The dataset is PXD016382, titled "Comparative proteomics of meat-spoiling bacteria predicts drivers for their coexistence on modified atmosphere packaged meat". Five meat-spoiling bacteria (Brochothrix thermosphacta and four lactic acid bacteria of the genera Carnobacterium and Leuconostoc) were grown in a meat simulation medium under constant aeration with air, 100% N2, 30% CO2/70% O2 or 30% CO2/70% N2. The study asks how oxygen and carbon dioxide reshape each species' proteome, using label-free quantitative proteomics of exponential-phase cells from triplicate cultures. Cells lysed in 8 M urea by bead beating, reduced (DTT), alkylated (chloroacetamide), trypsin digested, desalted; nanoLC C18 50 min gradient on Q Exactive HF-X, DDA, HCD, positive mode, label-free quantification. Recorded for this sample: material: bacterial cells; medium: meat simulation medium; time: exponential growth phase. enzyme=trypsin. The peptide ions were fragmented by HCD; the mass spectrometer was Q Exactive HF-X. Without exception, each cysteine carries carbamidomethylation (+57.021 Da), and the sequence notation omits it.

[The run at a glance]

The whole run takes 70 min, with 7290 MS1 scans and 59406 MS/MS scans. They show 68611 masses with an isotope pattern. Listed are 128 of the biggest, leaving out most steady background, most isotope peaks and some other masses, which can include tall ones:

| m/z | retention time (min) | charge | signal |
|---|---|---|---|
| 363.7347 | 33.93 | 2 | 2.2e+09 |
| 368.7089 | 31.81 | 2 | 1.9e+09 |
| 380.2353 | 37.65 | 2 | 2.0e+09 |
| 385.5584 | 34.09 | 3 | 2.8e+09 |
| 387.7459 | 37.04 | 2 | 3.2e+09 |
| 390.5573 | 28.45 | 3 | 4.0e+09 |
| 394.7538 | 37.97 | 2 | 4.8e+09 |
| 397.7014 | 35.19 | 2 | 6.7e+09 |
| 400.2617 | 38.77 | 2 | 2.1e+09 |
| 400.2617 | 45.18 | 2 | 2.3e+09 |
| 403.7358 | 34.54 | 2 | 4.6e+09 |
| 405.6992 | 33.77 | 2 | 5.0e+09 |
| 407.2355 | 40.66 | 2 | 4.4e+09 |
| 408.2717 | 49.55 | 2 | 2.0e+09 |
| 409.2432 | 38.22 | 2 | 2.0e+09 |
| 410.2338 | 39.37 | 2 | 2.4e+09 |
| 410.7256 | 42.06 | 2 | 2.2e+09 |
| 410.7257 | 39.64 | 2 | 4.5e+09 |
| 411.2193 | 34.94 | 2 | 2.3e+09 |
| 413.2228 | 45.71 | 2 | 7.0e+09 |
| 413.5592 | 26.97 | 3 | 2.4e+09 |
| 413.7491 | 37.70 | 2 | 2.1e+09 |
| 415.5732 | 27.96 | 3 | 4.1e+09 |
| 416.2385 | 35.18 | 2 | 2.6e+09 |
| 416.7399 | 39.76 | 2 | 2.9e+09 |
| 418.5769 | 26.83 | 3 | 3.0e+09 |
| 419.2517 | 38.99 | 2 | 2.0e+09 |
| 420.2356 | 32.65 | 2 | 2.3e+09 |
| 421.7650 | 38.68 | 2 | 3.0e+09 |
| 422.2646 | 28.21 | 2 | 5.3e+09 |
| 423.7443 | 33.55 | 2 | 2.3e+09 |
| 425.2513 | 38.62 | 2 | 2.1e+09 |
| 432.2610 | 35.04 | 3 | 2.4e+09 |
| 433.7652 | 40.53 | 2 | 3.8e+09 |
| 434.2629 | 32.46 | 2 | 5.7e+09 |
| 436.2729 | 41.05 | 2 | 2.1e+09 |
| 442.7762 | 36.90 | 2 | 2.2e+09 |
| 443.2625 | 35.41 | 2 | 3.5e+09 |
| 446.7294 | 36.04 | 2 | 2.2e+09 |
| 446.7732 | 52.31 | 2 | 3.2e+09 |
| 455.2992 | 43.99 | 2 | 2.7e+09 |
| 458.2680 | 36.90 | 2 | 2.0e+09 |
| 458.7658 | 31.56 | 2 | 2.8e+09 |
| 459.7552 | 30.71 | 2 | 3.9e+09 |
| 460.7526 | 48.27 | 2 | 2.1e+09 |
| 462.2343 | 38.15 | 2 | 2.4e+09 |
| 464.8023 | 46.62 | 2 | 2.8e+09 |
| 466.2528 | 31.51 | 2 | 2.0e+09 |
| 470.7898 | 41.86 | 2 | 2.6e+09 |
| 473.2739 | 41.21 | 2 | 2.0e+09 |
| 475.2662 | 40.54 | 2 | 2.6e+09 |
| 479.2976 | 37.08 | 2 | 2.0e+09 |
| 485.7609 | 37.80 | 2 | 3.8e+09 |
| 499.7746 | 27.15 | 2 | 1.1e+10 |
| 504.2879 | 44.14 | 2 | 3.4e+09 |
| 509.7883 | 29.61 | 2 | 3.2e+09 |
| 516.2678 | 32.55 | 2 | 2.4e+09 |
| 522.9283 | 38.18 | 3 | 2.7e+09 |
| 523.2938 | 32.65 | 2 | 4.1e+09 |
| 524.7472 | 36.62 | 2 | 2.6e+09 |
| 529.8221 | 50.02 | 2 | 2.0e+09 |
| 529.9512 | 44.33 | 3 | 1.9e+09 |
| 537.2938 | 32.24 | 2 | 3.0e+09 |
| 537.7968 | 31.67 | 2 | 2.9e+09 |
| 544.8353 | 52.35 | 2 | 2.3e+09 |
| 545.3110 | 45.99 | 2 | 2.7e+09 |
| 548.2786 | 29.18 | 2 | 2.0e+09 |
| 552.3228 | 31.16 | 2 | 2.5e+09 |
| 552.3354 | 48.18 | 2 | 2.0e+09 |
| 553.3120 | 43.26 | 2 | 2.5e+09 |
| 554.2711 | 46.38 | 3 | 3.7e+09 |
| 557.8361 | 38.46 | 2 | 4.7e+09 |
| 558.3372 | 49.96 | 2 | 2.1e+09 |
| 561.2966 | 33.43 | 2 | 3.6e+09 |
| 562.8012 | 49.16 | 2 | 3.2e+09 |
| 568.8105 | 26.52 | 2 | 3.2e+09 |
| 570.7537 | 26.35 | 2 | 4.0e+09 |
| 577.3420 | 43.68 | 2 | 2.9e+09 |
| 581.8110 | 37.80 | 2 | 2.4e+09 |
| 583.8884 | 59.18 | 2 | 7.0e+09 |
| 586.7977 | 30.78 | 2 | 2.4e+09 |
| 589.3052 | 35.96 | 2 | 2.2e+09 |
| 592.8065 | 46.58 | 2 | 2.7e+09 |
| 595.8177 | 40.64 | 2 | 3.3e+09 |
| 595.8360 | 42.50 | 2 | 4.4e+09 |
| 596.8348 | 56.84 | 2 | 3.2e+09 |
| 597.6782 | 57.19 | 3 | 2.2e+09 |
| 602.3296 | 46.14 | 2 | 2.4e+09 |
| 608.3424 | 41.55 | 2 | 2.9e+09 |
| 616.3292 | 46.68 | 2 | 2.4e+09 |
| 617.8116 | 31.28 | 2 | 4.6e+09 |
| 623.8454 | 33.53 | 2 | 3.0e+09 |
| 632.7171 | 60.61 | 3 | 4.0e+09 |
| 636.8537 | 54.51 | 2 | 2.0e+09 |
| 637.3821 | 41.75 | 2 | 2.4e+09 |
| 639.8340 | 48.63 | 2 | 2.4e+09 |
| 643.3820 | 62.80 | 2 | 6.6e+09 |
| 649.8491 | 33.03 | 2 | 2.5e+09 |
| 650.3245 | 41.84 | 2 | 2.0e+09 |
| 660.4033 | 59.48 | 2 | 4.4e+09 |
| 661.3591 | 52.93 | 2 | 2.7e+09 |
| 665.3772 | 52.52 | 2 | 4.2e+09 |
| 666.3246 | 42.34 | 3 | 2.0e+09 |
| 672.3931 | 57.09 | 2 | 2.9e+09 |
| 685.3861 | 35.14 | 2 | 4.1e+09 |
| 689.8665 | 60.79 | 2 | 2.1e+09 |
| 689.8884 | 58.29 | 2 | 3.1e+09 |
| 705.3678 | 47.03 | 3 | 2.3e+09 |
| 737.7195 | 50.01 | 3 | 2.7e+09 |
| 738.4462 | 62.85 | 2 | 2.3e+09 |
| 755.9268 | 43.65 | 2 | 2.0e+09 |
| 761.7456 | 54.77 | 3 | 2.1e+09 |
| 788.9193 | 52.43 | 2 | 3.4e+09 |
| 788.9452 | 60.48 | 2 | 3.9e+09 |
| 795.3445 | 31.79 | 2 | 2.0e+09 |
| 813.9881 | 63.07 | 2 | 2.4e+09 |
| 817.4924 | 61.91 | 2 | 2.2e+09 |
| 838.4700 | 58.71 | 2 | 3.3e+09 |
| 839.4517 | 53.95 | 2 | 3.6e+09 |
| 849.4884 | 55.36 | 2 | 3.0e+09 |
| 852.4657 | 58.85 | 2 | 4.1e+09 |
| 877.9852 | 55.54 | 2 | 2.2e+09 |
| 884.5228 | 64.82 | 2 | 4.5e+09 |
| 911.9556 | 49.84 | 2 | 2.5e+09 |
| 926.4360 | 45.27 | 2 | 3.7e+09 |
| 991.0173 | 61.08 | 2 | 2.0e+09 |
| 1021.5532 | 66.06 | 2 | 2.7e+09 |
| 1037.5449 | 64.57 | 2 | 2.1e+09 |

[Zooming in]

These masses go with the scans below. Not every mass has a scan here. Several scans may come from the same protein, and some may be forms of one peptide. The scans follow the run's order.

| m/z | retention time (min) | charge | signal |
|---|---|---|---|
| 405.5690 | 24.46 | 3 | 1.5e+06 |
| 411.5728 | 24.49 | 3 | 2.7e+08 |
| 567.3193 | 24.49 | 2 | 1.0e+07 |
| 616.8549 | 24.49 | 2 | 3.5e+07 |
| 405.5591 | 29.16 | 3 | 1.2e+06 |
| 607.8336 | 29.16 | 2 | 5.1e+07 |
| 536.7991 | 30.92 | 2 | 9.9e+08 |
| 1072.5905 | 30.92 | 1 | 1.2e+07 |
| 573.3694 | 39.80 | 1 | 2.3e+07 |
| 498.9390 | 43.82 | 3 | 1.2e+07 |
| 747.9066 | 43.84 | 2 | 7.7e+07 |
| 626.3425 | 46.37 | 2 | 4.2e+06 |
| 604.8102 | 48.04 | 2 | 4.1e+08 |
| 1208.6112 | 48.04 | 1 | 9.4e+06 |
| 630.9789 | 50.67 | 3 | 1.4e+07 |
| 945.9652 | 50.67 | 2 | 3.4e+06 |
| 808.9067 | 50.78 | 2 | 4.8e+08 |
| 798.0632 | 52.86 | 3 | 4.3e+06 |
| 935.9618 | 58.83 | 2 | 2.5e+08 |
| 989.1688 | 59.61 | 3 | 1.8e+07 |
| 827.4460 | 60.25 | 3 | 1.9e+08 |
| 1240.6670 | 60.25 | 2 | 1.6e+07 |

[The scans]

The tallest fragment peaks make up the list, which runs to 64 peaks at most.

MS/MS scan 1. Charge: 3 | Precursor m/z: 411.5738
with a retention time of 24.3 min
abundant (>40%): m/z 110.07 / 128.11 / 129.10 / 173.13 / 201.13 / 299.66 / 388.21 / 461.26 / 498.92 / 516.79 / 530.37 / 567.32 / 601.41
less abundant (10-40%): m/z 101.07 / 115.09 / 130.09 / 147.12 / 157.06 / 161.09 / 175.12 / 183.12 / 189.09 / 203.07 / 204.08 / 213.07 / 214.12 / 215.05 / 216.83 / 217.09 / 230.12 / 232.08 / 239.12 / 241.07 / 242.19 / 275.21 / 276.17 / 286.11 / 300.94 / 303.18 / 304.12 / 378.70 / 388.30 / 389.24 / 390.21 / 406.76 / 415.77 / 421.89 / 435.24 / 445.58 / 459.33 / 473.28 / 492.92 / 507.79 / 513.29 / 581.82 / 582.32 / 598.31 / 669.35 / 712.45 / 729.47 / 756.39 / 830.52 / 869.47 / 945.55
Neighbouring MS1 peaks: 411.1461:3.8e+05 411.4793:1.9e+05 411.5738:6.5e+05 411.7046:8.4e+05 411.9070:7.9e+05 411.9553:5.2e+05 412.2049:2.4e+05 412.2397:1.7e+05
Top hit: VTSDTQAAALKK [99%]
Peak annotations: 147.12 [y1] | 275.21 [y2] | 388.30 [y3] | 459.33 [y4] | 530.37 [y5] | 601.41 [y6] | 729.47 [y7] | 830.52 [y8] | 415.77 [y8²⁺] | 945.55 [y9] | 473.28 [y9²⁺] | 516.79 [y10²⁺] | 567.32 [y11²⁺] | 201.13 [b2] | 129.10 [y1-H2O] | 130.09 [y1-NH3] | 712.45 [y7-NH3] | 406.76 [y8-H2O²⁺] | 507.79 [y10-H2O²⁺] | 183.12 [b2-H2O] | 173.13 [a2] | 214.12 [internal AAA] | 286.11 [internal TSD-H2O] | 304.12 [internal TSD] | 101.07 [Imm-Q]

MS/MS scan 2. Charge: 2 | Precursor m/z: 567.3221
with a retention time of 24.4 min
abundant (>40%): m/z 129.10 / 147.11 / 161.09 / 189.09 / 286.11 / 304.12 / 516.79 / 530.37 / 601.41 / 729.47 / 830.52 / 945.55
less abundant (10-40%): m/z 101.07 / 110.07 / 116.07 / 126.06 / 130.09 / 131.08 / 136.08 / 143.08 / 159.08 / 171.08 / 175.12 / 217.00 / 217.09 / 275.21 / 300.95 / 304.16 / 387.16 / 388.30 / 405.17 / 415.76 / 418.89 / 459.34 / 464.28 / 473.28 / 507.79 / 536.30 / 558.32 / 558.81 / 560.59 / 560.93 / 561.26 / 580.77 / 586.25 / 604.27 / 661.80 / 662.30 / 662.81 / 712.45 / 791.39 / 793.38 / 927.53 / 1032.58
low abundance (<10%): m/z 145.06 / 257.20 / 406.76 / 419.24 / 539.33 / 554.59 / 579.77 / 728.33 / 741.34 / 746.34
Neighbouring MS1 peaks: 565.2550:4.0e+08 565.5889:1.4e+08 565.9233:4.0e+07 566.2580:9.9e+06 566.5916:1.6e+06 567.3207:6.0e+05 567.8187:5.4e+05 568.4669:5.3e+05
Relative to scan 1, this peptide measures about 99.07 Da lighter. The two peak together, so the shorter may have broken off the longer in the ion source. Shared peaks include that scan's y5, y6, y7, y8, y8²⁺, y9, y9²⁺ and y10²⁺.
Top hit: TSDTQAAALKK [99%]
Peak annotations: 147.11 [y1] | 275.21 [y2] | 388.30 [y3] | 459.34 [y4] | 530.37 [y5] | 601.41 [y6] | 729.47 [y7] | 830.52 [y8] | 415.76 [y8²⁺] | 945.55 [y9] | 473.28 [y9²⁺] | 1032.58 [y10] | 516.79 [y10²⁺] | 189.09 [b2] | 304.12 [b3] | 405.17 [b4] | 604.27 [b6] | 746.34 [b8] | 129.10 [y1-H2O] | 130.09 [y1-NH3] | 257.20 [y2-H2O] | 712.45 [y7-NH3] | 406.76 [y8-H2O²⁺] | 927.53 [y9-H2O] | 464.28 [y9-H2O²⁺] | 507.79 [y10-H2O²⁺] | 171.08 [b2-H2O] | 286.11 [b3-H2O] | 387.16 [b4-H2O] | 586.25 [b6-H2O] | 728.33 [b8-H2O] | 161.09 [a2] | 558.81 [prec-NH3²⁺] | 143.08 [internal AA] | 101.07 [Imm-Q]

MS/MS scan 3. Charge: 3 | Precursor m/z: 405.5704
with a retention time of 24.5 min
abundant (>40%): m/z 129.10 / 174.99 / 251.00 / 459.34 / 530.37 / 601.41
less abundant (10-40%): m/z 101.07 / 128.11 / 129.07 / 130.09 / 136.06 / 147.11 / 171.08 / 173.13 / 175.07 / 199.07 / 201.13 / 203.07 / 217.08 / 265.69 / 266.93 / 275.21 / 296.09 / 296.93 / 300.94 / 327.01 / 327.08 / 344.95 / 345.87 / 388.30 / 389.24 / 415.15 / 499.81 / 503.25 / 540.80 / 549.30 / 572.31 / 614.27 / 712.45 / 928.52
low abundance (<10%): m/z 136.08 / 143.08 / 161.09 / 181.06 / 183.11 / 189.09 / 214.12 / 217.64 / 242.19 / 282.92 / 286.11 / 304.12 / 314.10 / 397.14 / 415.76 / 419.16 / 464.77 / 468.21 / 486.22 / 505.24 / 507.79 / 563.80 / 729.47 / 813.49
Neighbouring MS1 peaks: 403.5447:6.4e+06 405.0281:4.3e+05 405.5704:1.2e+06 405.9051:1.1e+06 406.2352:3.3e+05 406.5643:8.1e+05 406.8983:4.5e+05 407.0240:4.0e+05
Against scan 1, the neutral mass is about 18.01 Da lighter. Shared peaks include that scan's y1, y2, y3, y4, y5, y6, y7 and y8²⁺. Shifted by that mass, divided by the ion's charge: that scan's y10²⁺ to 507.79.
Top hit: VTSD(-h2o)TQAAALKK [55%] / VTS(-h2o)DTQAAALKK [30%]
The site of the modification is ambiguous.
Peak annotations (best match): 147.11 [y1] | 275.21 [y2] | 388.30 [y3] | 459.34 [y4] | 530.37 [y5] | 265.69 [y5²⁺] | 601.41 [y6] | 729.47 [y7] | 415.76 [y8²⁺] | 507.79 [y10²⁺] | 201.13 [b2] | 486.22 [b5] | 129.10 [y1-H2O] | 130.09 [y1-NH3] | 712.45 [y7-NH3] | 813.49 [y8-NH3] | 549.30 [y11-H2O²⁺] | 183.11 [b2-H2O] | 468.21 [b5-H2O] | 173.13 [a2] | 214.12 [internal AAA] | 286.11 [internal TSD(-h2o)] | 101.07 [Imm-Q]

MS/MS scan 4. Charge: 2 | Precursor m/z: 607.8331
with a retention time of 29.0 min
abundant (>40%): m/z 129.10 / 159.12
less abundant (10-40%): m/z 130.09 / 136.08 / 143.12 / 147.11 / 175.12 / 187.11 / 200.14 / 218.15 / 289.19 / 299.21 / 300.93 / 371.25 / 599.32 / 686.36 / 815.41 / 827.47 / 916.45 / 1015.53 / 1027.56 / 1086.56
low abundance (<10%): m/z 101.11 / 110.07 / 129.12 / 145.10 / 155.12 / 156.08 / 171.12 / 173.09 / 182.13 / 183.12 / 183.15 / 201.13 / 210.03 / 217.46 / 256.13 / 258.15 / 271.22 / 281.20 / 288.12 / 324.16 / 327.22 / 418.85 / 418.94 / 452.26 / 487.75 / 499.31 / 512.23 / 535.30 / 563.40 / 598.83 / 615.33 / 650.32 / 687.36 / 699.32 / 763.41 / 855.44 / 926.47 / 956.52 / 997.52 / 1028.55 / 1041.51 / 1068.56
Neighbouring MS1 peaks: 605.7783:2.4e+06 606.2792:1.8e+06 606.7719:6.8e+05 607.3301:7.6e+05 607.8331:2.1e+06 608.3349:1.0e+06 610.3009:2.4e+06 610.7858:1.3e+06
Top hit: KAVTEAYYAAK [99%]
Peak annotations: 147.11 [y1] | 218.15 [y2] | 289.19 [y3] | 452.26 [y4] | 615.33 [y5] | 686.36 [y6] | 815.41 [y7] | 916.45 [y8] | 1015.53 [y9] | 1086.56 [y10] | 200.14 [b2] | 299.21 [b3] | 763.41 [b7] | 926.47 [b8] | 997.52 [b9] | 1068.56 [b10] | 129.10 [y1-H2O] | 130.09 [y1-NH3] | 201.13 [y2-NH3] | 182.13 [b2-H2O] | 183.12 [b2-NH3] | 281.20 [b3-H2O] | 101.11 [a1] | 271.22 [a3] | 598.83 [prec-H2O²⁺] | 599.32 [prec-NH3²⁺] | 143.12 [internal AV-CO] | 171.12 [internal AV] | 136.08 [Imm-Y]

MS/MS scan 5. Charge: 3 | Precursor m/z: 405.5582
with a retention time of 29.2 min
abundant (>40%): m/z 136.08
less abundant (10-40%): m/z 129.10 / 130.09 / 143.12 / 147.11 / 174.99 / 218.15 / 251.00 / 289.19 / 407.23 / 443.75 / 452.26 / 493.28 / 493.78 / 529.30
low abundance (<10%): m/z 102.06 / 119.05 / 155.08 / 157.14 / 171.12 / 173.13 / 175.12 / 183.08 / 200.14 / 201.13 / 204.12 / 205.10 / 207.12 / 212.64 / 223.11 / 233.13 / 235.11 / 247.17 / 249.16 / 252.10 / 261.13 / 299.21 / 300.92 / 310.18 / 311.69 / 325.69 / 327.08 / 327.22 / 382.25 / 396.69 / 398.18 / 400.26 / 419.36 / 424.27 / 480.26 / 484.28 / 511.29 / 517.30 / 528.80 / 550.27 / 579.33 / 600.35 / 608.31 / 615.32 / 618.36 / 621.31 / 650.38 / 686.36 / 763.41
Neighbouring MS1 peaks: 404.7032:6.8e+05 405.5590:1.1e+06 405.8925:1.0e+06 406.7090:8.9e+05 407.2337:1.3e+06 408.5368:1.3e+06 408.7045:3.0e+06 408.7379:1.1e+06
The same neutral mass as scan 4, at another charge and at about the same time. Shared peaks include scan 4's b3, b7, y1, y2, y3, y4, y5 and y6.
Top hit: KAVTEAYYAAK [99%]
Peak annotations: 147.11 [y1] | 218.15 [y2] | 289.19 [y3] | 452.26 [y4] | 615.32 [y5] | 686.36 [y6] | 200.14 [b2] | 299.21 [b3] | 400.26 [b4] | 529.30 [b5] | 600.35 [b6] | 763.41 [b7] | 129.10 [y1-H2O] | 130.09 [y1-NH3] | 201.13 [y2-NH3] | 382.25 [b4-H2O] | 511.29 [b5-H2O] | 398.18 [internal AYY] | 102.06 [Imm-E] | 136.08 [Imm-Y]

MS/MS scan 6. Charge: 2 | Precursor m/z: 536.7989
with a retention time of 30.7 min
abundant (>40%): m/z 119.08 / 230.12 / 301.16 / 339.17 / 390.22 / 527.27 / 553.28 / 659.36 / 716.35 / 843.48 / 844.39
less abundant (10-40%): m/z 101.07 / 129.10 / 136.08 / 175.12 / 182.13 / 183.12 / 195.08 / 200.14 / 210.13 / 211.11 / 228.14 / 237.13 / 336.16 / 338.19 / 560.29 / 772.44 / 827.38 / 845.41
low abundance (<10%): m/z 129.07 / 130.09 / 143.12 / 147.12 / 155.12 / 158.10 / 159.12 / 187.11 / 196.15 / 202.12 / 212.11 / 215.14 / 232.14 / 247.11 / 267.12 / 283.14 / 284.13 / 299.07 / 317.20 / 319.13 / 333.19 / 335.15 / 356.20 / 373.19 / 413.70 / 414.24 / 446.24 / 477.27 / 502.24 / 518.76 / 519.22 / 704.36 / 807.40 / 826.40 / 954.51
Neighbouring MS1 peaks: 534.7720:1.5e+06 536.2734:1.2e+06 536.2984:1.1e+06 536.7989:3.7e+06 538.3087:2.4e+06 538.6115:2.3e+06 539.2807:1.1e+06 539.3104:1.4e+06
Top hit: TQALVNEAAR [99%]
Peak annotations: 175.12 [y1] | 317.20 [y3] | 446.24 [y4] | 560.29 [y5] | 659.36 [y6] | 772.44 [y7] | 843.48 [y8] | 230.12 [b2] | 301.16 [b3] | 414.24 [b4] | 158.10 [y1-NH3] | 954.51 [y9-NH3] | 477.27 [y9-H2O²⁺] | 212.11 [b2-H2O] | 283.14 [b3-H2O] | 284.13 [b3-NH3] | 202.12 [a2] | 101.07 [Imm-Q]

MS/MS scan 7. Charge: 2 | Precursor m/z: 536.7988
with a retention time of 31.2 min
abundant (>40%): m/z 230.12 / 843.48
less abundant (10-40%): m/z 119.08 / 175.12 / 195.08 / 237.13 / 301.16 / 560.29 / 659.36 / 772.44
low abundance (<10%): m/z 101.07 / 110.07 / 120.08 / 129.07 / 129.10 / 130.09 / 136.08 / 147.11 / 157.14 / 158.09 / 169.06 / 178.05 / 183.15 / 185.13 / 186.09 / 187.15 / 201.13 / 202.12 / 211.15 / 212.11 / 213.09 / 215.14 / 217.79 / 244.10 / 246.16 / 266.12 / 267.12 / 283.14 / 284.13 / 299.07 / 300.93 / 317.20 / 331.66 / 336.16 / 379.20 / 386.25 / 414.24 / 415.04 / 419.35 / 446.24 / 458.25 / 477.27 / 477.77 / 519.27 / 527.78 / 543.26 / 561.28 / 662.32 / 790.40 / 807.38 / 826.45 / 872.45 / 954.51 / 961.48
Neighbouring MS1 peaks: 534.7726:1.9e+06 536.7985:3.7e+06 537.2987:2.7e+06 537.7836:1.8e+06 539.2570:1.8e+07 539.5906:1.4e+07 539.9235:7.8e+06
The same precursor as scan 6 and at about the same time. The peaks in common include scan 6's b4, y1, y3, y4, y5, y6, y7 and y8.
Top hit: TQALVNEAAR [99%]
Peak annotations: 175.12 [y1] | 246.16 [y2] | 317.20 [y3] | 446.24 [y4] | 560.29 [y5] | 659.36 [y6] | 772.44 [y7] | 843.48 [y8] | 230.12 [b2] | 301.16 [b3] | 414.24 [b4] | 158.09 [y1-NH3] | 543.26 [y5-NH3] | 826.45 [y8-NH3] | 954.51 [y9-NH3] | 477.27 [y9-H2O²⁺] | 212.11 [b2-H2O] | 213.09 [b2-NH3] | 283.14 [b3-H2O] | 284.13 [b3-NH3] | 202.12 [a2] | 386.25 [a4] | 157.14 [internal AL-CO] | 185.13 [internal AL] | 244.10 [internal NE] | 101.07 [Imm-Q]

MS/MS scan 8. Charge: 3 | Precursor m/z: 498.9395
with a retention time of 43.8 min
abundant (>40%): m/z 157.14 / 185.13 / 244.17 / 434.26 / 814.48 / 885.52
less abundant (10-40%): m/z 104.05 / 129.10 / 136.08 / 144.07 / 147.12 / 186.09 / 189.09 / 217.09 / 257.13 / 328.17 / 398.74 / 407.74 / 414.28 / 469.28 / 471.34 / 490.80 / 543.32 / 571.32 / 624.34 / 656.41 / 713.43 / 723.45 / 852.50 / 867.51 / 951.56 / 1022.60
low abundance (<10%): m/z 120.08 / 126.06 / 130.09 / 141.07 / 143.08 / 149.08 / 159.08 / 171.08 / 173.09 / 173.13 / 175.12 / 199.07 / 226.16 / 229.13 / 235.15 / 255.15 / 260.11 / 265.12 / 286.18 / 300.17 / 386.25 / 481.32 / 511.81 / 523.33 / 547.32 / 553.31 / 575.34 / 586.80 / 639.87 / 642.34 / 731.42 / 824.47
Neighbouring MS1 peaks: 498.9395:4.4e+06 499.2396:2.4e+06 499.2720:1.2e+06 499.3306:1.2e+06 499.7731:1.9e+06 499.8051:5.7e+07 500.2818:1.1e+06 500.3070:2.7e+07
Top hit: DTGGAAAVESLTFKK [99%]
Peak annotations: 147.12 [y1] | 523.33 [y4] | 723.45 [y6] | 852.50 [y7] | 951.56 [y8] | 1022.60 [y9] | 511.81 [y9²⁺] | 547.32 [y10²⁺] | 639.87 [y13²⁺] | 217.09 [b2] | 129.10 [y1-H2O] | 130.09 [y1-NH3] | 199.07 [b2-H2O] | 189.09 [a2] | 120.08 [Imm-F]
Likely co-fragmented peptide: IATGLEGLPK (2+, m/z 499.81): 185.13 [b2] | 244.17 [y2] | 286.18 [b3] | 414.28 [y4] | 543.32 [y5] | 656.41 [y6] | 713.43 [y7] | 814.48 [y8] | 885.52 [y9]

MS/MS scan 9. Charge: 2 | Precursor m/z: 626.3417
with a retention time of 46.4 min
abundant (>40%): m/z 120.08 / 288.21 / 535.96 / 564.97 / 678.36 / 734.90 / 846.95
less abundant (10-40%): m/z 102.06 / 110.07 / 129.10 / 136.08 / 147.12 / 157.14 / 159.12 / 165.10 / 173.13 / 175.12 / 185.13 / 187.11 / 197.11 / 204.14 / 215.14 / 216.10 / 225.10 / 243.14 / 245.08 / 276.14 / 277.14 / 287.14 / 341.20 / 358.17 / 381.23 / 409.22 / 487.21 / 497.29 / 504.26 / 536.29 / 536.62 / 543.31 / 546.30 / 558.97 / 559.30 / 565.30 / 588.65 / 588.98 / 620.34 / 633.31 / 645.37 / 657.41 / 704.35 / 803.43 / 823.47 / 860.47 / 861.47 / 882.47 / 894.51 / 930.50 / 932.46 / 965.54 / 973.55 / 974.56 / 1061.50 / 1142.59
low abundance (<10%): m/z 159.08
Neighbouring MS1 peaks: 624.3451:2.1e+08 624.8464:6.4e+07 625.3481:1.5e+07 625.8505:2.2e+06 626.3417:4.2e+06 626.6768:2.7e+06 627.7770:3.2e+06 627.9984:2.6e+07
Top hit: TGGAAAVESLTFK [85%]
Peak annotations: 147.12 [y1] | 823.47 [y7] | 894.51 [y8] | 965.54 [y9] | 159.08 [b2] | 216.10 [b3] | 287.14 [b4] | 129.10 [y1-H2O] | 102.06 [Imm-E] | 120.08 [Imm-F]

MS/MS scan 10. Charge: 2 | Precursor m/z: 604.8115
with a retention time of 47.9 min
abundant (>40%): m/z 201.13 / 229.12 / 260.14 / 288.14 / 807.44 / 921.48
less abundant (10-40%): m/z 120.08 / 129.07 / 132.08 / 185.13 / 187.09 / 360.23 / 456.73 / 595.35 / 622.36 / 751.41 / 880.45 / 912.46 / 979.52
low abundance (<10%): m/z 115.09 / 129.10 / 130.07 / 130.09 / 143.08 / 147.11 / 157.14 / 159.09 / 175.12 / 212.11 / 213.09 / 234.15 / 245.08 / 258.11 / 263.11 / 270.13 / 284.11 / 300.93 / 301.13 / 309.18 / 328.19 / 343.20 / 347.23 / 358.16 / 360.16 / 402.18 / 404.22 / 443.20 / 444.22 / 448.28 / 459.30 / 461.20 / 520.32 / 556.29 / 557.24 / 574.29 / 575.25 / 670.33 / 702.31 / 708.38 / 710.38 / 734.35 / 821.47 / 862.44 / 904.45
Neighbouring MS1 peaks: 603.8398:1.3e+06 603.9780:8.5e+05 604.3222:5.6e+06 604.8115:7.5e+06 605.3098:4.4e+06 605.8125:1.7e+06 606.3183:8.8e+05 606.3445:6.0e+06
Top hit: TWNPDFTISK [99%]
Peak annotations: 147.11 [y1] | 234.15 [y2] | 347.23 [y3] | 448.28 [y4] | 595.35 [y5] | 710.38 [y6] | 807.44 [y7] | 404.22 [y7²⁺] | 921.48 [y8] | 288.14 [b2] | 402.18 [b3] | 129.10 [y1-H2O] | 130.09 [y1-NH3] | 904.45 [y8-NH3] | 270.13 [b2-H2O] | 260.14 [a2] | 360.16 [internal PDF] | 574.29 [internal PDFTI] | 120.08 [Imm-F] | 159.09 [Imm-W]

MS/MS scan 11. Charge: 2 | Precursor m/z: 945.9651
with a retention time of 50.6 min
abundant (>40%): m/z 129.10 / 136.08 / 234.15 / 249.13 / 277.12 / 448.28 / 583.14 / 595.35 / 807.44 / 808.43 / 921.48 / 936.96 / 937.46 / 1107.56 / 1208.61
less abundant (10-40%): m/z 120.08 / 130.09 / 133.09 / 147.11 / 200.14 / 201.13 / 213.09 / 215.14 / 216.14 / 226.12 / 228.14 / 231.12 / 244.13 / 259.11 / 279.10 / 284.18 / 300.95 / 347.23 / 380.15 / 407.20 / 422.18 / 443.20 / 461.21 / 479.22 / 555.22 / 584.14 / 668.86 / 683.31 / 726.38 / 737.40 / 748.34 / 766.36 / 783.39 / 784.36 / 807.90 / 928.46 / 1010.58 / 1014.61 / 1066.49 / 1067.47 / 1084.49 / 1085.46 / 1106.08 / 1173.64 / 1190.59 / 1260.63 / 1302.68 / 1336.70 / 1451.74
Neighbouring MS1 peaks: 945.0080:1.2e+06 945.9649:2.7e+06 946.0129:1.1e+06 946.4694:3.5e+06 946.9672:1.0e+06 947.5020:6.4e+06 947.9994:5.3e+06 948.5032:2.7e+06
Relative to scan 10, the neutral mass is about 682.31 Da heavier. The peaks in common include scan 10's y1, y2, y3, y4, y5, y7 and y8. Moved by the same mass: scan 10's b3 to 1084.49 (b8 here).
Top hit: EFYDKTWNPDFTISK [99%]
Peak annotations: 147.11 [y1] | 234.15 [y2] | 347.23 [y3] | 448.28 [y4] | 595.35 [y5] | 807.44 [y7] | 921.48 [y8] | 1107.56 [y9] | 1208.61 [y10] | 1336.70 [y11] | 668.86 [y11²⁺] | 1451.74 [y12] | 726.38 [y12²⁺] | 807.90 [y13²⁺] | 277.12 [b2] | 555.22 [b4] | 683.31 [b5] | 784.36 [b6] | 1084.49 [b8] | 129.10 [y1-H2O] | 130.09 [y1-NH3] | 216.14 [y2-H2O] | 1190.59 [y10-H2O] | 259.11 [b2-H2O] | 422.18 [b3-H2O] | 766.36 [b6-H2O] | 1066.49 [b8-H2O] | 249.13 [a2] | 936.96 [prec-H2O²⁺] | 201.13 [internal IS] | 213.09 [internal PD] | 215.14 [internal TI] | 244.13 [internal DK] | 279.10 [internal YD] | 407.20 [internal YDK] | 461.21 [internal PDFT] | 120.08 [Imm-F] | 136.08 [Imm-Y] | 937.46 [prec-H2O²⁺ isotope]

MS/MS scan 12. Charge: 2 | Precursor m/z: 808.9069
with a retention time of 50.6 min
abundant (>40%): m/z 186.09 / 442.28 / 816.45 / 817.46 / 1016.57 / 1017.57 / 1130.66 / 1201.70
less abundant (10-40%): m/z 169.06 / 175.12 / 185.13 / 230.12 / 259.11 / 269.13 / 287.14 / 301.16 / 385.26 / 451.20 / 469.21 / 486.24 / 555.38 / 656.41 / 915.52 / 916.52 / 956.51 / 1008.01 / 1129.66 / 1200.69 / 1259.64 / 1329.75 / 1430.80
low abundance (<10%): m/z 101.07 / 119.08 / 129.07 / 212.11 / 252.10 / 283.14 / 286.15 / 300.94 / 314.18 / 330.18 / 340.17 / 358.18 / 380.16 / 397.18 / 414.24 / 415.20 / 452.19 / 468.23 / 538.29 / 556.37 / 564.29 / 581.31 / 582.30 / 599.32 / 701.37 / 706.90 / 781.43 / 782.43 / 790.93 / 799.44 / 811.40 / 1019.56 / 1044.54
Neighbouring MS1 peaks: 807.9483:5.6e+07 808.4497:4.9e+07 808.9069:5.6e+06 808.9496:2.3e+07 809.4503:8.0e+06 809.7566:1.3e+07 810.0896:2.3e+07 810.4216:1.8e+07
Top hit: SGNVSQTELYDYLK [85%]
Peak annotations: 538.29 [y4] | 1044.54 [y8] | 1259.64 [y10] | 259.11 [b3] | 358.18 [b4] | 340.17 [b4-H2O] | 330.18 [a4] | 101.07 [Imm-Q]

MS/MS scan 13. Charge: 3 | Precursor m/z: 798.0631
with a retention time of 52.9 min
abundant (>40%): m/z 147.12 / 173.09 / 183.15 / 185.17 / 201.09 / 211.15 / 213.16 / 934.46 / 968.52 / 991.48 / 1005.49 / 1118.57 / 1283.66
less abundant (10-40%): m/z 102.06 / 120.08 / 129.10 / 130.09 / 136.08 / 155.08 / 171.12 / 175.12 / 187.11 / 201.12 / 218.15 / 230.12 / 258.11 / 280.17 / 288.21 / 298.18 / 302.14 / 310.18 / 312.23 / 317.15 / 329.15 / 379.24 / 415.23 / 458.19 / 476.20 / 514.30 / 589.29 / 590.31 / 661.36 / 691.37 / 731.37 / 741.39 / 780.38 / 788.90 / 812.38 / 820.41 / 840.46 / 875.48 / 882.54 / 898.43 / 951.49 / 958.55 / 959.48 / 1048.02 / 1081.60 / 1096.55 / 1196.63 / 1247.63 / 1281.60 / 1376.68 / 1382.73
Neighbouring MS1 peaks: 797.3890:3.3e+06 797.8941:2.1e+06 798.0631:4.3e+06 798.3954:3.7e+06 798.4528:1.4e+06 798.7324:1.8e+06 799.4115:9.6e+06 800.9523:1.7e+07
Top hit: AEPLSVTAAEAAYGDM(ox)FKDVYK [90%]
Peak annotations: 147.12 [y1] | 310.18 [y2] | 1281.60 [y10] | 812.38 [y14²⁺] | 898.43 [y16²⁺] | 991.48 [y18²⁺] | 1048.02 [y19²⁺] | 1096.55 [y20²⁺] | 731.37 [y20³⁺] | 201.09 [b2] | 840.46 [b9] | 129.10 [y1-H2O] | 130.09 [y1-NH3] | 780.38 [y14-CH4SO²⁺] | 959.48 [y18-CH4SO²⁺] | 951.49 [b10-H2O] | 173.09 [a2] | 280.17 [internal PLS-H2O] | 298.18 [internal PLS] | 102.06 [Imm-E] | 120.08 [Imm-F] | 136.08 [Imm-Y]
Likely co-fragmented peptide: SSTAELANETCAAIR (2+, m/z 797.39): 175.12 [y1] | 288.21 [y2] | 589.29 [b6] | 590.31 [y5] | 691.37 [y6] | 820.41 [y7] | 934.46 [y8] | 1005.49 [y9] | 1118.57 [y10] | 1247.63 [y11]

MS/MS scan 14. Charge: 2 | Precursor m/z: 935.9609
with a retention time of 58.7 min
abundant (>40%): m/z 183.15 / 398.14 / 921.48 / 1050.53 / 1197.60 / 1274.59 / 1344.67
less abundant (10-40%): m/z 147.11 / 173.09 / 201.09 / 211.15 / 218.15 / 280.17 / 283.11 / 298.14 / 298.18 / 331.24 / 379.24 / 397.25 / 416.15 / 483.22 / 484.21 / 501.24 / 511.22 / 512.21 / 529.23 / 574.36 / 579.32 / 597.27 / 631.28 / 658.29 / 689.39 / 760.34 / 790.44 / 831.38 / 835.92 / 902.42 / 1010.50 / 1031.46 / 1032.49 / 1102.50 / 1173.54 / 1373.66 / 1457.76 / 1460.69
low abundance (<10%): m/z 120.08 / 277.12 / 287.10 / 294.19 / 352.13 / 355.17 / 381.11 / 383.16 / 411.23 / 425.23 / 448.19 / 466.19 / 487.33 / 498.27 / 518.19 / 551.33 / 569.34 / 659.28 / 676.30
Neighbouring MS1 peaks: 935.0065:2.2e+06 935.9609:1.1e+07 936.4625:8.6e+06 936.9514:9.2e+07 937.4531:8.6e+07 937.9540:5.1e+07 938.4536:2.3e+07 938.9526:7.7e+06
Against scan 13, the neutral mass is about 521.26 Da lighter. The peaks in common include that scan's b2 and y1. Moved by the same mass, divided by the ion's charge: that scan's y10 to 760.34 (y6 here), y20²⁺ to 835.92 (y16²⁺ here).
Top hit: AEPLSVTAAEAAYGDMFK [99%]
Peak annotations: 147.11 [y1] | 294.19 [y2] | 425.23 [y3] | 760.34 [y6] | 831.38 [y7] | 902.42 [y8] | 1031.46 [y9] | 1102.50 [y10] | 1173.54 [y11] | 1274.59 [y12] | 1373.66 [y13] | 1460.69 [y14] | 835.92 [y16²⁺] | 201.09 [b2] | 298.14 [b3] | 411.23 [b4] | 579.32 [b6-H2O] | 173.09 [a2] | 280.17 [internal PLS-H2O] | 298.18 [internal PLS] | 397.25 [internal PLSV] | 569.34 [internal PLSVTA] | 120.08 [Imm-F]
Likely co-fragmented peptide: EGNDLFFEMTDSGVIAK (2+, m/z 936.95): 218.15 [y2] | 331.24 [y3] | 416.15 [b4] | 487.33 [y5] | 529.23 [b5] | 574.36 [y6] | 676.30 [b6] | 689.39 [y7] | 790.44 [y8] | 921.48 [y9] | 1050.53 [y10] | 1197.60 [y11] | 1344.67 [y12] | 1457.76 [y13]

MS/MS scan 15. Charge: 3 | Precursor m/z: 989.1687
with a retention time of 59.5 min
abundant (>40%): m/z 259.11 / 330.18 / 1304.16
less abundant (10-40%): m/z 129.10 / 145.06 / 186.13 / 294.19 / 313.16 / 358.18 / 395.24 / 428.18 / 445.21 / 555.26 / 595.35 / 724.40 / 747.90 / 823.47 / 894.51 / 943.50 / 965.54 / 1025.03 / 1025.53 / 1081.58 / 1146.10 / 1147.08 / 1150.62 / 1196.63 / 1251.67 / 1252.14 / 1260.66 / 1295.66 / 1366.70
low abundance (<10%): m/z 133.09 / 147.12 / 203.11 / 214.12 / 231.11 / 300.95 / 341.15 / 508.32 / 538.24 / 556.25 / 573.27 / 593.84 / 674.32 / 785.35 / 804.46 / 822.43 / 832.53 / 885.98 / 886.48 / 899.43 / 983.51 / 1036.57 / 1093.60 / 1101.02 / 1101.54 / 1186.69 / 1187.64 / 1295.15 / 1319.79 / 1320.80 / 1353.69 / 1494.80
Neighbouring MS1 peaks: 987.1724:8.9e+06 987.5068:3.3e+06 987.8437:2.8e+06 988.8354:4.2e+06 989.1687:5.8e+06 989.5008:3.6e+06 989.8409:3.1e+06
Top hit: SGNVSQTELYDYLKDTGGAAAVESLTFK at M+1 [99%]
Peak annotations: 147.12 [y1] | 294.19 [y2] | 395.24 [y3] | 508.32 [y4] | 595.35 [y5] | 724.40 [y6] | 823.47 [y7] | 894.51 [y8] | 965.54 [y9] | 1093.60 [y11] | 1150.62 [y12] | 1251.67 [y13] | 1366.70 [y14] | 1494.80 [y15] | 747.90 [y15²⁺] | 885.98 [y17²⁺] | 943.50 [y18²⁺] | 1025.03 [y19²⁺] | 1081.58 [y20²⁺] | 1146.10 [y21²⁺] | 1196.63 [y22²⁺] | 1260.66 [y23²⁺] | 1304.16 [y24²⁺] | 1353.69 [y25²⁺] | 145.06 [b2] | 259.11 [b3] | 358.18 [b4] | 445.21 [b5] | 573.27 [b6] | 674.32 [b7] | 129.10 [y1-H2O] | 1252.14 [y23-NH3²⁺] | 1295.15 [y24-H2O²⁺] | 1295.66 [y24-NH3²⁺] | 341.15 [b4-NH3] | 428.18 [b5-NH3] | 555.26 [b6-H2O] | 556.25 [b6-NH3] | 785.35 [b8-H2O] | 899.43 [b9-NH3] | 231.11 [a3] | 330.18 [a4] | 186.13 [internal NV-CO] | 214.12 [internal NV] | 886.48 [y17²⁺ isotope] | 1025.53 [y19²⁺ isotope]

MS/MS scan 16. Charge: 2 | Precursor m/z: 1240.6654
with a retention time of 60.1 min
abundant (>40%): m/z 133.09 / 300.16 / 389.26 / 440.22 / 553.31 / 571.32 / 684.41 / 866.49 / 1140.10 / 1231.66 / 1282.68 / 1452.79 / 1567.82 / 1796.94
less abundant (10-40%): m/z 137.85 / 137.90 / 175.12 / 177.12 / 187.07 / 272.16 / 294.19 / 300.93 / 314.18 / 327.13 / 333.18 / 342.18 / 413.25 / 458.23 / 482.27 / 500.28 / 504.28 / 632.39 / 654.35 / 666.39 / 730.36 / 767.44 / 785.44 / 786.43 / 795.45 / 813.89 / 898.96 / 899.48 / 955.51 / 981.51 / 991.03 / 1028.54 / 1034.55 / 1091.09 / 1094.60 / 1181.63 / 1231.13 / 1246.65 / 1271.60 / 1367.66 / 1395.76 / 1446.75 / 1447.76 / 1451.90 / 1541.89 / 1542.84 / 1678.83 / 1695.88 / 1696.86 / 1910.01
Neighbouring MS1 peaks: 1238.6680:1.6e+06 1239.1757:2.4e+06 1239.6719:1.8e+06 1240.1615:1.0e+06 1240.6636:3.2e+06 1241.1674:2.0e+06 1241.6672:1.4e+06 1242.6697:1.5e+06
Top hit: DALLSALTQN(deam)GITSIDAYKDTLR [99%]
Peak annotations: 175.12 [y1] | 389.26 [y3] | 504.28 [y4] | 632.39 [y5] | 795.45 [y6] | 866.49 [y7] | 981.51 [y8] | 1094.60 [y9] | 1181.63 [y10] | 1282.68 [y11] | 1395.76 [y12] | 1452.79 [y13] | 1567.82 [y14] | 1695.88 [y15] | 1796.94 [y16] | 898.96 [y16²⁺] | 1910.01 [y17] | 955.51 [y17²⁺] | 991.03 [y18²⁺] | 1034.55 [y19²⁺] | 1091.09 [y20²⁺] | 187.07 [b2] | 300.16 [b3] | 413.25 [b4] | 500.28 [b5] | 571.32 [b6] | 684.41 [b7] | 785.44 [b8] | 1028.54 [b10] | 1678.83 [y15-NH3] | 482.27 [b5-H2O] | 553.31 [b6-H2O] | 666.39 [b7-H2O] | 767.44 [b8-H2O] | 272.16 [a3] | 1231.66 [prec-H2O²⁺] | 458.23 [internal LTQN(deam)]

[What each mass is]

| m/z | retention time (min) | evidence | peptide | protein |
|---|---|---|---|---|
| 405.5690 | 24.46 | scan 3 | VTSD(-h2o)TQAAALKK (site uncertain) | peptidylprolyl isomerase (A0A1D2KYS8) |
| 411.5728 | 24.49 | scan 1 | VTSDTQAAALKK | peptidylprolyl isomerase (A0A1D2KYS8) |
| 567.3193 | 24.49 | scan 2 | TSDTQAAALKK | peptidylprolyl isomerase (A0A1D2KYS8) |
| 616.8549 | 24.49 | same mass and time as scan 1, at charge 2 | VTSDTQAAALKK | peptidylprolyl isomerase (A0A1D2KYS8) |
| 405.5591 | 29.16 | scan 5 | KAVTEAYYAAK | peptidylprolyl isomerase (A0A1D2KYS8) |
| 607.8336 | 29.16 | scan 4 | KAVTEAYYAAK | peptidylprolyl isomerase (A0A1D2KYS8) |
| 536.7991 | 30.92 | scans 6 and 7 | TQALVNEAAR | peptidylprolyl isomerase (A0A1D2KYS8) |
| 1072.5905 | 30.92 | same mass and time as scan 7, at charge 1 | TQALVNEAAR | peptidylprolyl isomerase (A0A1D2KYS8) |
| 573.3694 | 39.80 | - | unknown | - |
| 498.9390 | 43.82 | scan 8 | DTGGAAAVESLTFKK | peptidylprolyl isomerase (A0A1D2KYS8) |
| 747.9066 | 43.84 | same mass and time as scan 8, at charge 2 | DTGGAAAVESLTFKK | peptidylprolyl isomerase (A0A1D2KYS8) |
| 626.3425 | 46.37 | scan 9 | TGGAAAVESLTFK | peptidylprolyl isomerase (A0A1D2KYS8) |
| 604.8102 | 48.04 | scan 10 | TWNPDFTISK | peptidylprolyl isomerase (A0A1D2KYS8) |
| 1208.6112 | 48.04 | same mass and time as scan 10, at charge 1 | TWNPDFTISK | peptidylprolyl isomerase (A0A1D2KYS8) |
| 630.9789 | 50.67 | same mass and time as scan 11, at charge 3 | EFYDKTWNPDFTISK | peptidylprolyl isomerase (A0A1D2KYS8) |
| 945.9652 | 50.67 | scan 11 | EFYDKTWNPDFTISK | peptidylprolyl isomerase (A0A1D2KYS8) |
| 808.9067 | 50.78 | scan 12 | SGNVSQTELYDYLK | peptidylprolyl isomerase (A0A1D2KYS8) |
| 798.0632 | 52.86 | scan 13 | AEPLSVTAAEAAYGDM(ox)FKDVYK | peptidylprolyl isomerase (A0A1D2KYS8) |
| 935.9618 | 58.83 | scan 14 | AEPLSVTAAEAAYGDMFK | peptidylprolyl isomerase (A0A1D2KYS8) |
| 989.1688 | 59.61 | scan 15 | SGNVSQTELYDYLKDTGGAAAVESLTFK at M+1 | peptidylprolyl isomerase (A0A1D2KYS8) |
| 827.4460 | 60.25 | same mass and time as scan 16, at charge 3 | DALLSALTQN(deam)GITSIDAYKDTLR | peptidylprolyl isomerase (A0A1D2KYS8) |
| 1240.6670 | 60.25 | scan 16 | DALLSALTQN(deam)GITSIDAYKDTLR | peptidylprolyl isomerase (A0A1D2KYS8) |

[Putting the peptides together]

- Scans 1, 2, 3, 4, 5, 6, 7, 8, 9, 10, 11, 12, 13, 14, 15 and 16: 13 peptides of peptidylprolyl isomerase (BTBSAS_90081, A0A1D2KYS8). These scans cover residues 39-67, 97-129, 141-155, 197-218 and 254-276 of its 305 residues.